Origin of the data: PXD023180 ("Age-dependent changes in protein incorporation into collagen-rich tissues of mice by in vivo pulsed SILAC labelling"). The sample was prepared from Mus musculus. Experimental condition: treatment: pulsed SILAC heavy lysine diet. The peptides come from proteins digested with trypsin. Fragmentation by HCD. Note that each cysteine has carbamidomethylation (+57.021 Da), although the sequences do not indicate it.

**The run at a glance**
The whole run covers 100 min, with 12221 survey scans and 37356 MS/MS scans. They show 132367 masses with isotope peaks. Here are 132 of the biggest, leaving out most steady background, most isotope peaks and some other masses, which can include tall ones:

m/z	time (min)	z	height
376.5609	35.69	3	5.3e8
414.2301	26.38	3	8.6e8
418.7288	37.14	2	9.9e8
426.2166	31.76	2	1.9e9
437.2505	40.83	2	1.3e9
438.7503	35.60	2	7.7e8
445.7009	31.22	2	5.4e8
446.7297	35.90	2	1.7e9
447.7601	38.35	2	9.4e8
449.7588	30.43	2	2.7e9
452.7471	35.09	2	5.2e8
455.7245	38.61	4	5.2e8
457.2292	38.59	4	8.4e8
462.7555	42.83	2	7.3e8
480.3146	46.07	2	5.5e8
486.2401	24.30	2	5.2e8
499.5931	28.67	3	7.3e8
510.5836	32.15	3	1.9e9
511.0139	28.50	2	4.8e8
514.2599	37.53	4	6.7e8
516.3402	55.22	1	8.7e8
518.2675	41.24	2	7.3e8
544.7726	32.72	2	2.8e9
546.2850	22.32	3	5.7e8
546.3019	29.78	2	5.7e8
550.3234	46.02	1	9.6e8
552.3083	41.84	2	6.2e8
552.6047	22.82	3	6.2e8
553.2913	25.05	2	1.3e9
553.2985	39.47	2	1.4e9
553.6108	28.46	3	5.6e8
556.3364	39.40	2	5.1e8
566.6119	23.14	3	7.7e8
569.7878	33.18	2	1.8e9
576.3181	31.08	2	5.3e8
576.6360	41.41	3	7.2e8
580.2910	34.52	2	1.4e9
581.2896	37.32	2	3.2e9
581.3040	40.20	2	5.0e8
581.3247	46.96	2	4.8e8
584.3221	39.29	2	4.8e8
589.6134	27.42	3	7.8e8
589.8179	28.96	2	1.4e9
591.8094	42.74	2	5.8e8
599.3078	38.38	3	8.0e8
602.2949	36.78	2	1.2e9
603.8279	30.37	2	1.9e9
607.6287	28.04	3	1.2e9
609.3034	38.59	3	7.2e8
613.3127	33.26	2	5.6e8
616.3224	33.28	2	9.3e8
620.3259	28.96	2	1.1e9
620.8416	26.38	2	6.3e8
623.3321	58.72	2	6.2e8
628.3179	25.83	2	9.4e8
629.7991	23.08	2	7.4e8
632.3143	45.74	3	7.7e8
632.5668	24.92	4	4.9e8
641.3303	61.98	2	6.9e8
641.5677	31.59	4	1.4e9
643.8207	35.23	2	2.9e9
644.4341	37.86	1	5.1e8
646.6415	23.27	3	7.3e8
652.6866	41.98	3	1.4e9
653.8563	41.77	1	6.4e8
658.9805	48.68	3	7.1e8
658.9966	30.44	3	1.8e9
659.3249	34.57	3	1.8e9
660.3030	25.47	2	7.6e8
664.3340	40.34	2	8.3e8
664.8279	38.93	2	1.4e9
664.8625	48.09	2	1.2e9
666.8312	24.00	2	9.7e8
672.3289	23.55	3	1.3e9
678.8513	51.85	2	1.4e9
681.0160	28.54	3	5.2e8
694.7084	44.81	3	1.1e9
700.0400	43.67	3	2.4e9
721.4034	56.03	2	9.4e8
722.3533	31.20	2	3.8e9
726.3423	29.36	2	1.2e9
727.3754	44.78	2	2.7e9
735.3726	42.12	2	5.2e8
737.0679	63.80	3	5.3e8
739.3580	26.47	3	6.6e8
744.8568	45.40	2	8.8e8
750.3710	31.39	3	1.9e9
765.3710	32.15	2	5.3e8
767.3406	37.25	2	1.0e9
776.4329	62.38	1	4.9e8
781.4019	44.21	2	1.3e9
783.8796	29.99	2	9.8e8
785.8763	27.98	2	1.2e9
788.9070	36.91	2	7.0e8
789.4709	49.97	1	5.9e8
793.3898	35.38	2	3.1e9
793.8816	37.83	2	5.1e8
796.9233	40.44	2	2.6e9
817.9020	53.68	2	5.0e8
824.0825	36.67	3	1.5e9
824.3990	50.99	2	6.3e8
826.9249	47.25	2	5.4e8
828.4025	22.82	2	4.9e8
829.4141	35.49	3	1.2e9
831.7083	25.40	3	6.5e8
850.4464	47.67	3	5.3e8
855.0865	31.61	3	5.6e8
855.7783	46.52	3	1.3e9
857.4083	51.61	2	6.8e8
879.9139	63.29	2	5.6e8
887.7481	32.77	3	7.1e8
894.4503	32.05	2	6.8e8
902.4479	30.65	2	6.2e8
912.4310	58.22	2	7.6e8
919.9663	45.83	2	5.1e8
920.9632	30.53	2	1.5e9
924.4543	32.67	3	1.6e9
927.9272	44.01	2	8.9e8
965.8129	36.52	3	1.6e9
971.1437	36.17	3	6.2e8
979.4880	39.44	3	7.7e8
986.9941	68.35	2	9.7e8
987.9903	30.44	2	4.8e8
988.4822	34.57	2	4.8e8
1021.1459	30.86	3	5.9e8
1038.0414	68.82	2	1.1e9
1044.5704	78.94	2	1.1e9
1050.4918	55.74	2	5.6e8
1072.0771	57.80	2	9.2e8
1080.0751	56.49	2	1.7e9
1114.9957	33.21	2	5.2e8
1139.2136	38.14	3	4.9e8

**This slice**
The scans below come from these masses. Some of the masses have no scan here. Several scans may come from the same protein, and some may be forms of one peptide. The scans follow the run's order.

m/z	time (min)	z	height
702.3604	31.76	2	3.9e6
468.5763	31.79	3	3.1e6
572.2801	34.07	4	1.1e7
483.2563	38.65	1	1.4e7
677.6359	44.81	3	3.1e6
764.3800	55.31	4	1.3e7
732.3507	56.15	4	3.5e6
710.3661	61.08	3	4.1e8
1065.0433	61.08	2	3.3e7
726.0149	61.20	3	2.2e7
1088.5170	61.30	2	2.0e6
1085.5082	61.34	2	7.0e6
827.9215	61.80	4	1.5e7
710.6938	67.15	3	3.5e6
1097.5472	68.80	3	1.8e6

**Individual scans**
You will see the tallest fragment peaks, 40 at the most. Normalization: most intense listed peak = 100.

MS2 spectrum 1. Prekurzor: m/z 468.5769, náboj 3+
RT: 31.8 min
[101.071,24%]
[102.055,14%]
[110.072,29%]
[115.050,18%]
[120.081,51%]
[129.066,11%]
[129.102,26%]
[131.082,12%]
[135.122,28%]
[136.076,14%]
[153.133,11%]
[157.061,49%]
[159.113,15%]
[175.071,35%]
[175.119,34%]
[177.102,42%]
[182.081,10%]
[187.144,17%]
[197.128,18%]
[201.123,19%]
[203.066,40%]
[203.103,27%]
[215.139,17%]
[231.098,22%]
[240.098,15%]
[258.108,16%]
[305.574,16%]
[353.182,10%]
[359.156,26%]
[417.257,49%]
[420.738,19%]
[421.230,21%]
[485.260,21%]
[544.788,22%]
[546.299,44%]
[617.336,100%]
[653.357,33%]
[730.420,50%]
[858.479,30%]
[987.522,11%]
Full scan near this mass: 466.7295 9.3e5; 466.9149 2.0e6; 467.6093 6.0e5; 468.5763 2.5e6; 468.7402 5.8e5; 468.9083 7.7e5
Annotated peaks: 175.119 (y1), 417.257 (y4), 546.299 (y5), 617.336 (y6), 730.420 (y7), 858.479 (y8), 987.522 (y9), 544.788 (y10^2), 203.066 (b2), 420.738 (y8-H2O^2), 421.230 (y8-NH3^2), 485.260 (y9-H2O^2), 175.071 (a2), 115.050 (GG internal), 187.144 (LT-CO internal), 197.128 (LT-H2O internal), 203.103 (TE-CO internal), 215.139 (LT internal), 231.098 (TE internal), 240.098 (EQ-H2O internal), 258.108 (EQ internal), 359.156 (TEQ internal), 101.071 (imm. Q), 102.055 (imm. E)
Suggested sequence: SDLTEQIAEGGKR, very high

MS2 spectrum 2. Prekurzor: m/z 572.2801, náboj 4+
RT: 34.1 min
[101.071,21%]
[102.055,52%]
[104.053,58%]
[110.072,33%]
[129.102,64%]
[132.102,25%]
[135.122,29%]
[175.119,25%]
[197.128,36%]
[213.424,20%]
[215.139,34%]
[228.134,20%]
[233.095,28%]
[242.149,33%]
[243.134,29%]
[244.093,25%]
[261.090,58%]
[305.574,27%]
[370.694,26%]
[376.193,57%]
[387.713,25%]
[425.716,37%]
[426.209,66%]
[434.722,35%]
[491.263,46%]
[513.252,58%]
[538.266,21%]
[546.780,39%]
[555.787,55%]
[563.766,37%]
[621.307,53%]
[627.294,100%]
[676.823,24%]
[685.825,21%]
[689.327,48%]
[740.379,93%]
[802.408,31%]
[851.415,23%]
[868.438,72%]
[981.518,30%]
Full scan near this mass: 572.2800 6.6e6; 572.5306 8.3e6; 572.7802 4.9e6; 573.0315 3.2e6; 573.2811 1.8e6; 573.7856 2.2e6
Annotated peaks: 175.119 (y1), 376.193 (y3), 513.252 (y4), 627.294 (y5), 740.379 (y6), 370.694 (y6^2), 868.438 (y7), 434.722 (y7^2), 981.518 (y8), 491.263 (y8^2), 555.787 (y9^2), 621.307 (y10^2), 685.825 (y11^2), 129.102 (b2^2), 689.327 (b6), 802.408 (b7), 851.415 (y7-NH3), 425.716 (y7-H2O^2), 426.209 (y7-NH3^2), 546.780 (y9-H2O^2), 676.823 (y11-H2O^2), 215.139 (EI-CO internal), 228.134 (LN internal), 233.095 (ME-CO internal), 242.149 (IQ internal), 243.134 (EI internal), 244.093 (NE internal), 261.090 (ME internal), 101.071 (imm. Q), 102.055 (imm. E), 104.053 (imm. M), 110.072 (imm. H)
Suggested sequence: KKMEGDLNEMEIQLNHSNR, very high

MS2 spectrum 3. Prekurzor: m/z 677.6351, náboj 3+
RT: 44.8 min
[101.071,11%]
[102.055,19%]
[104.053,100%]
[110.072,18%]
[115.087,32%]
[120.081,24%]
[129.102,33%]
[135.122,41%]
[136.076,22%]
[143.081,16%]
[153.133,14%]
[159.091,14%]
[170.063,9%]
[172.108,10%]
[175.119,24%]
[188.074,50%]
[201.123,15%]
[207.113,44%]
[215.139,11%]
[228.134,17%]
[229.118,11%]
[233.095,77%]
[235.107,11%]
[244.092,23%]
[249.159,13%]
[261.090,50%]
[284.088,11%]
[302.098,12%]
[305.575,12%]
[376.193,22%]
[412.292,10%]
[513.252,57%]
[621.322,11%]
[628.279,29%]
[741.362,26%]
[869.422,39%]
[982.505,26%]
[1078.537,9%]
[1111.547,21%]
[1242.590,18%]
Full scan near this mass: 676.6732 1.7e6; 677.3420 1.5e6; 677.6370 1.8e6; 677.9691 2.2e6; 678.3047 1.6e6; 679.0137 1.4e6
Against scan 2, this peptide measures about 255.21 Da lighter. The peaks in common include that scan's y1, y3 and y4.
Annotated peaks: 175.119 (y1), 376.193 (y3), 513.252 (y4), 628.279 (y5), 741.362 (y6), 869.422 (y7), 982.505 (y8), 1111.547 (y9), 1242.590 (y10), 261.090 (b2), 233.095 (a2), 201.123 (DL-CO internal), 228.134 (LN internal), 229.118 (DL internal), 244.092 (NE internal), 284.088 (EGD-H2O internal), 302.098 (EGD internal), 101.071 (imm. Q), 102.055 (imm. E), 104.053 (imm. M), 110.072 (imm. H)
Suggested sequence: MEGDLNEMEIQLN[Deamidated]HSNR, very high

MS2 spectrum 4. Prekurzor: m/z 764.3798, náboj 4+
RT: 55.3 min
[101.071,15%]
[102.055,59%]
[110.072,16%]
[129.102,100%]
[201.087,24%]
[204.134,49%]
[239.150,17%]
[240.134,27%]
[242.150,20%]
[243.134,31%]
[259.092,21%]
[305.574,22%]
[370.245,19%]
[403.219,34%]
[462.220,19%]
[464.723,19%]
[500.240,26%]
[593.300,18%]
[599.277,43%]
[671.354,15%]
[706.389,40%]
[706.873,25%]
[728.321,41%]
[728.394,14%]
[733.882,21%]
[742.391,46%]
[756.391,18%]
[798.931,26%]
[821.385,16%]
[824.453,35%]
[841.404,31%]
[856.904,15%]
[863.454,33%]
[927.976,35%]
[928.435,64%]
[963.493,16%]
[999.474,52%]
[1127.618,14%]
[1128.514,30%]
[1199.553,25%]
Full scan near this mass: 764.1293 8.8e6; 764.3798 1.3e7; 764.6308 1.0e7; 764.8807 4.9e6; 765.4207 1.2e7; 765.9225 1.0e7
Annotated peaks: 204.134 (y2), 462.220 (y4), 599.277 (y5), 728.321 (y6), 841.404 (y7), 928.435 (y8), 464.723 (y8^2), 999.474 (y9), 500.240 (y9^2), 1128.514 (y10), 1199.553 (y11), 821.385 (y15^2), 856.904 (y16^2), 370.245 (b3), 756.391 (b6), 671.354 (b11^2), 706.873 (b12^2), 742.391 (b13^2), 798.931 (b14^2), 863.454 (b15^2), 927.976 (b16^2), 963.493 (b17^2), 129.102 (y1-H2O), 239.150 (b2-H2O), 240.134 (b2-NH3), 733.882 (b13-NH3^2), 728.394 (a6), 201.087 (EA internal), 242.150 (QI internal), 243.134 (IE internal), 259.092 (EE internal), 101.071 (imm. Q), 102.055 (imm. E), 110.072 (imm. H)
Suggested sequence: KQIEQEKSELQAALEEAEASLEHEEGK isolated at M+1, very high

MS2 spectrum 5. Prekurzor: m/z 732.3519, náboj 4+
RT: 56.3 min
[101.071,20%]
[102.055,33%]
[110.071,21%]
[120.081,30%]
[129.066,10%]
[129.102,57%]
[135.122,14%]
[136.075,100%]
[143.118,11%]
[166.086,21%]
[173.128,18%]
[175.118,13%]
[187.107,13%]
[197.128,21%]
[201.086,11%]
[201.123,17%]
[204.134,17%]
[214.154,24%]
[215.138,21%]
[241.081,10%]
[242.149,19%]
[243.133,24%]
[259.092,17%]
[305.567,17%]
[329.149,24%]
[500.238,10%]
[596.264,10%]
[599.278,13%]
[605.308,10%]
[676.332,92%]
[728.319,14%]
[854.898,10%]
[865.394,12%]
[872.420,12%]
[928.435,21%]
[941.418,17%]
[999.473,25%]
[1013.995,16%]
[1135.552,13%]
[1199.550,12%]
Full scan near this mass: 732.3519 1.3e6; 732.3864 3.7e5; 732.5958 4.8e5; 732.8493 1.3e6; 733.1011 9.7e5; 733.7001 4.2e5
Annotated peaks: 204.134 (y2), 599.278 (y5), 728.319 (y6), 928.435 (y8), 999.473 (y9), 500.238 (y9^2), 1199.550 (y11), 242.149 (b2), 129.102 (y1-H2O), 187.107 (y2-NH3), 101.071 (a1), 214.154 (a2), 102.055 (imm. E), 110.071 (imm. H)
Suggested sequence: QIEQEKSELQAALEEAEASLEHEEGK isolated at M+1, low; or QIEQEKSELQ[Deamidated]AALEEAEASLEHEEGK, very low; or QIEQ[Deamidated]EKSELQAALEEAEASLEHEEGK, very low

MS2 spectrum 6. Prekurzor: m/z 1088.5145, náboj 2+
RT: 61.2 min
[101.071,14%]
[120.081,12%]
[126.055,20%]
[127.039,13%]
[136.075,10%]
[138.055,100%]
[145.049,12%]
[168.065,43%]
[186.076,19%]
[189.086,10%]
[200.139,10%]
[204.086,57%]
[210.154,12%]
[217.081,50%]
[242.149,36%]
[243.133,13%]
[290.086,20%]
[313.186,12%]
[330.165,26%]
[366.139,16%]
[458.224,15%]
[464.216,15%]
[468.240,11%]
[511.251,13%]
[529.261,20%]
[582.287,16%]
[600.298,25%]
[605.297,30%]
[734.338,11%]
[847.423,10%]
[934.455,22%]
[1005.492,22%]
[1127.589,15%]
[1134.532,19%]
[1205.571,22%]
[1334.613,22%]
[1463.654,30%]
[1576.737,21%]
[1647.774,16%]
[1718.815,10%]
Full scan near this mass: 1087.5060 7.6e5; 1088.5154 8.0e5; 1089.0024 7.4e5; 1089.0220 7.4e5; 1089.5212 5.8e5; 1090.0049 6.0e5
Annotated peaks: 210.154 (y2), 468.240 (y4), 605.297 (y5), 734.338 (y6), 847.423 (y7), 934.455 (y8), 1005.492 (y9), 1134.532 (y10), 1205.571 (y11), 1334.613 (y12), 1463.654 (y13), 1576.737 (y14), 1647.774 (y15), 1718.815 (y16), 217.081 (b2), 330.165 (b3), 458.224 (b4), 529.261 (b5), 600.298 (b6), 511.251 (b5-H2O), 582.287 (b6-H2O), 189.086 (a2), 242.149 (LQ internal), 243.133 (EL internal), 313.186 (LQA internal), 101.071 (imm. Q)
Suggested sequence: SELQAALEEAEASLEHEEGK[Label:13C(6)], high

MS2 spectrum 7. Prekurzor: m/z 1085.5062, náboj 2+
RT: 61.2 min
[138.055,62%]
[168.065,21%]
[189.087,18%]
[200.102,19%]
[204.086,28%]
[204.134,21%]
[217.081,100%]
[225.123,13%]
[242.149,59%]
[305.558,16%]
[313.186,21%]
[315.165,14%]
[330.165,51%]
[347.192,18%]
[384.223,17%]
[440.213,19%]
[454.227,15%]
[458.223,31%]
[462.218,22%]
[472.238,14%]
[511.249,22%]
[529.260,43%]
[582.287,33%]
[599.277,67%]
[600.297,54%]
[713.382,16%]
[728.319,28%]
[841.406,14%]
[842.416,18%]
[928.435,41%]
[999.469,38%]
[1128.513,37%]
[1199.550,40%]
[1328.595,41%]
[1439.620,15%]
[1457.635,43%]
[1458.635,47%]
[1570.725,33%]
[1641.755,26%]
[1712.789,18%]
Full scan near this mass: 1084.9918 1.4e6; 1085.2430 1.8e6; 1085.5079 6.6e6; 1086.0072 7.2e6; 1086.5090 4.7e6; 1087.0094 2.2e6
Relative to scan 6, this peptide measures about 6.02 Da lighter. Shared peaks include that scan's b2, b3, b4, b5 and b6. Moved by the same mass: that scan's y2 to 204.134, y4 to 462.218, y5 to 599.277, y6 to 728.319, y7 to 841.406.
Annotated peaks: 204.134 (y2), 462.218 (y4), 599.277 (y5), 728.319 (y6), 841.406 (y7), 928.435 (y8), 999.469 (y9), 1128.513 (y10), 1199.550 (y11), 1328.595 (y12), 1457.635 (y13), 1570.725 (y14), 1641.755 (y15), 1712.789 (y16), 217.081 (b2), 330.165 (b3), 458.223 (b4), 529.260 (b5), 600.297 (b6), 713.382 (b7), 842.416 (b8), 315.165 (y3-H2O), 1439.620 (y13-H2O), 440.213 (b4-H2O), 511.249 (b5-H2O), 582.287 (b6-H2O), 189.087 (a2), 200.102 (QA internal), 242.149 (LQ internal), 313.186 (LQA internal), 384.223 (LQAA internal), 1458.635 (y13 isotope)
Suggested sequence: SELQAALEEAEASLEHEEGK, very high

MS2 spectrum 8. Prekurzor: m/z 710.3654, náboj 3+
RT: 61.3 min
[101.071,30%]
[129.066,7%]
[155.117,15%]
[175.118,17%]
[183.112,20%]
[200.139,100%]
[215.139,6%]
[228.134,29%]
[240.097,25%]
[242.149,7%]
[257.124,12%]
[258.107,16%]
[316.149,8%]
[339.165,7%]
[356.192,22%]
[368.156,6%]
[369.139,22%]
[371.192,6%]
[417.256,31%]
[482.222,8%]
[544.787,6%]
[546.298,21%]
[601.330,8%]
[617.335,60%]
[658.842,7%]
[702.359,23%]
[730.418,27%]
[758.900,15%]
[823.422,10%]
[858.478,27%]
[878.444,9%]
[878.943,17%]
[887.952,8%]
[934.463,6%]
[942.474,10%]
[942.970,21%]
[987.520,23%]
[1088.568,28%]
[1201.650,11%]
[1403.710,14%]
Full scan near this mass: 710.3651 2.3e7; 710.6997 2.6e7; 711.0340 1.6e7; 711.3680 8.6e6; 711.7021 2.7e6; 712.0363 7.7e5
Relative to scan 1, the neutral mass is about 725.37 Da heavier. Shared peaks include that scan's y1, y4, y5, y6, y7, y8, y9 and y10^2.
Annotated peaks: 175.118 (y1), 417.256 (y4), 546.298 (y5), 617.335 (y6), 730.418 (y7), 858.478 (y8), 987.520 (y9), 1088.568 (y10), 544.787 (y10^2), 1201.650 (y11), 601.330 (y11^2), 658.842 (y12^2), 1403.710 (y13), 702.359 (y13^2), 758.900 (y14^2), 823.422 (y15^2), 228.134 (b2), 356.192 (b3), 878.444 (y16-H2O^2), 878.943 (y16-NH3^2), 942.474 (y17-H2O^2), 942.970 (y17-NH3^2), 339.165 (b3-NH3), 200.139 (a2), 215.139 (LT internal), 240.097 (QE-H2O internal), 242.149 (LQ internal), 257.124 (QQ internal), 258.107 (QE internal), 316.149 (ISD internal), 371.192 (QEI internal), 101.071 (imm. Q)
Suggested sequence: NLQQEISDLTEQIAEGGKR, very high

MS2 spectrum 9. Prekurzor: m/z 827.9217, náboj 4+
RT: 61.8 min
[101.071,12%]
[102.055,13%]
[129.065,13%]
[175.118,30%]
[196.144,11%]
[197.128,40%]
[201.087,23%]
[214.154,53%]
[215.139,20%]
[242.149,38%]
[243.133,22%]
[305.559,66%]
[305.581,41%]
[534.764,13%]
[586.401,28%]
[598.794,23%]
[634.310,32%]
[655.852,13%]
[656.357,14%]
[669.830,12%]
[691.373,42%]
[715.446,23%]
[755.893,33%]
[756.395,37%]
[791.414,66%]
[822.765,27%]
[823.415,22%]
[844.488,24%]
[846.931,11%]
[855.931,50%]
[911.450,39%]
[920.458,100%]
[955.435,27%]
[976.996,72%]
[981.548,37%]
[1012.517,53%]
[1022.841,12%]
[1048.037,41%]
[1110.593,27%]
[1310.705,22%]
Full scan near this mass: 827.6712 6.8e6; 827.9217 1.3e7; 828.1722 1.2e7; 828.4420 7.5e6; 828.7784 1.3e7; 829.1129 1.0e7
Annotated peaks: 175.118 (y1), 586.401 (y5), 715.446 (y6), 844.488 (y7), 981.548 (y8), 1110.593 (y9), 1310.705 (y11), 655.852 (y11^2), 691.373 (y12^2), 755.893 (y13^2), 791.414 (y14^2), 855.931 (y15^2), 920.458 (y16^2), 976.996 (y17^2), 1012.517 (y18^2), 1048.037 (y19^2), 1022.841 (y27^3), 242.149 (b2), 756.395 (b6), 846.931 (y15-H2O^2), 911.450 (y16-H2O^2), 955.435 (b8-NH3), 534.764 (b9-NH3^2), 598.794 (b10-NH3^2), 634.310 (b11-NH3^2), 669.830 (b12-NH3^2), 101.071 (a1), 214.154 (a2), 823.415 (prec-NH3^4), 201.087 (EA internal), 215.139 (IE-CO internal), 243.133 (IE internal), 102.055 (imm. E), 656.357 (y11^2 isotope)
Suggested sequence: QIEQEKSELQAALEEAEASLEHEEGKILR isolated at M+1, high

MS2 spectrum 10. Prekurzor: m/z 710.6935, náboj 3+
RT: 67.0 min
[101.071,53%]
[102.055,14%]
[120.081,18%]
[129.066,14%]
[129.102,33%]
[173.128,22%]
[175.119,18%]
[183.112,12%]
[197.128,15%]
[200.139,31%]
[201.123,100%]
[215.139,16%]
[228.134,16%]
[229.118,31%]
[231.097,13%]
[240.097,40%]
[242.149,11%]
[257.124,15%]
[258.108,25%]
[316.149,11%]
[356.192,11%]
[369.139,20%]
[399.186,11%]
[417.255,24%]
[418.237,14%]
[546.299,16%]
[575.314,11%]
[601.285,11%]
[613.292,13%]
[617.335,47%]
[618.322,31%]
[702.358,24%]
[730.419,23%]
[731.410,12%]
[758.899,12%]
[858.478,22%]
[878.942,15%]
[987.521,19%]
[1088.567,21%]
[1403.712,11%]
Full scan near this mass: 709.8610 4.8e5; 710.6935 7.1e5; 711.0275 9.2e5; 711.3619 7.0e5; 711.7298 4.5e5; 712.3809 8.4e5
Annotated peaks: 175.119 (y1), 417.255 (y4), 546.299 (y5), 617.335 (y6), 730.419 (y7), 858.478 (y8), 987.521 (y9), 1088.567 (y10), 1403.712 (y13), 702.358 (y13^2), 758.899 (y14^2), 228.134 (b2), 356.192 (b3), 613.292 (b5), 878.942 (y16-NH3^2), 200.139 (a2), 240.097 (AEG-H2O internal), 258.108 (AEG internal), 316.149 (ISD internal), 101.071 (imm. Q), 102.055 (imm. E)
Suggested sequence: NLQQEISDLTEQIAEGGKR isolated at M+1, low; or NLQQ[Deamidated]EISDLTEQIAEGGKR, very low

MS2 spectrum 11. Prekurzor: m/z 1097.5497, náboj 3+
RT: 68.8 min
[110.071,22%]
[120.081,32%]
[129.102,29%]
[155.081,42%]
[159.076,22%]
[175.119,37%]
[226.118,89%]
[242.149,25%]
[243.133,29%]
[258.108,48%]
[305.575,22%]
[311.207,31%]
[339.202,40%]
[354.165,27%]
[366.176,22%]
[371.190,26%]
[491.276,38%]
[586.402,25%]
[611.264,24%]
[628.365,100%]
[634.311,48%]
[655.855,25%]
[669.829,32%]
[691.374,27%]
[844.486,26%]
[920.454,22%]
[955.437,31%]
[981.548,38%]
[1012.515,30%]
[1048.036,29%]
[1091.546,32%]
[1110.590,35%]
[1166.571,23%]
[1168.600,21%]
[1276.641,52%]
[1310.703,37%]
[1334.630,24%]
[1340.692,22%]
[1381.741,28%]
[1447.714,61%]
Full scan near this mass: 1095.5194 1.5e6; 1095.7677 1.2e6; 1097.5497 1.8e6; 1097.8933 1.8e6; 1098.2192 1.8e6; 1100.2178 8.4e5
Annotated peaks: 175.119 (y1), 586.402 (y5), 844.486 (y7), 981.548 (y8), 491.276 (y8^2), 1110.590 (y9), 1310.703 (y11), 655.855 (y11^2), 1381.741 (y12), 691.374 (y12^2), 920.454 (y16^2), 1012.515 (y18^2), 1048.036 (y19^2), 1168.600 (y21^2), 1276.641 (y23^2), 1340.692 (y24^2), 354.165 (b3), 611.264 (b5), 955.437 (b8), 634.311 (b11^2), 669.829 (b12^2), 1091.546 (prec-H2O^3), 159.076 (AS internal), 242.149 (LQ internal), 243.133 (IE internal), 258.108 (EQ internal), 371.190 (IEQ internal), 110.071 (imm. H)
Suggested sequence: [Gln->pyro-Glu]-QIEQEKSELQAALEEAEASLEHEEGKILR, very high

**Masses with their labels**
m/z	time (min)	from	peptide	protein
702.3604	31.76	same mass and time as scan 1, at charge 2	SDLTEQIAEGGKR	Myh1 (or a close relative)
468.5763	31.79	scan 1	SDLTEQIAEGGKR	Myh1 (or a close relative)
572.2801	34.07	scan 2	KKMEGDLNEMEIQLNHSNR	Myh1 (or a close relative)
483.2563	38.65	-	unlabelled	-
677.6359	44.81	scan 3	MEGDLNEMEIQLN[Deamidated]HSNR	Myh1 (or a close relative)
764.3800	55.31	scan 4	KQIEQEKSELQAALEEAEASLEHEEGK isolated at M+1	Myh1
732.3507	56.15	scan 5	QIEQEKSELQAALEEAEASLEHEEGK isolated at M+1 (only a guess)	Myh1, if the peptide is right
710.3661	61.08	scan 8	NLQQEISDLTEQIAEGGKR	Myh1 (or a close relative)
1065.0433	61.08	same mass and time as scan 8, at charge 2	NLQQEISDLTEQIAEGGKR	Myh1 (or a close relative)
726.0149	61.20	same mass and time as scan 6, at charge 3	SELQAALEEAEASLEHEEGK[Label:13C(6)]	Myh1
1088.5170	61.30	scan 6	SELQAALEEAEASLEHEEGK[Label:13C(6)]	Myh1
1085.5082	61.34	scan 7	SELQAALEEAEASLEHEEGK	Myh1
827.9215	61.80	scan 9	QIEQEKSELQAALEEAEASLEHEEGKILR isolated at M+1	Myh1
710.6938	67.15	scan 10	NLQQEISDLTEQIAEGGKR isolated at M+1 (only a guess)	Myh1 (or a close relative), if the peptide is right
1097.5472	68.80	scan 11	[Gln->pyro-Glu]-QIEQEKSELQAALEEAEASLEHEEGKILR	Myh1

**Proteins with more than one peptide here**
- Scans 1, 2, 3, 4, 6, 7, 8, 9 and 11: 7 peptides of Myosin-1 (Myh1, Q5SX40). These scans cover residues 1511-1529, 1538-1567 and 1623-1641 of its 1942 residues. 4 of the peptides could also come from a close relative. Scans 5 and 10 may belong here too.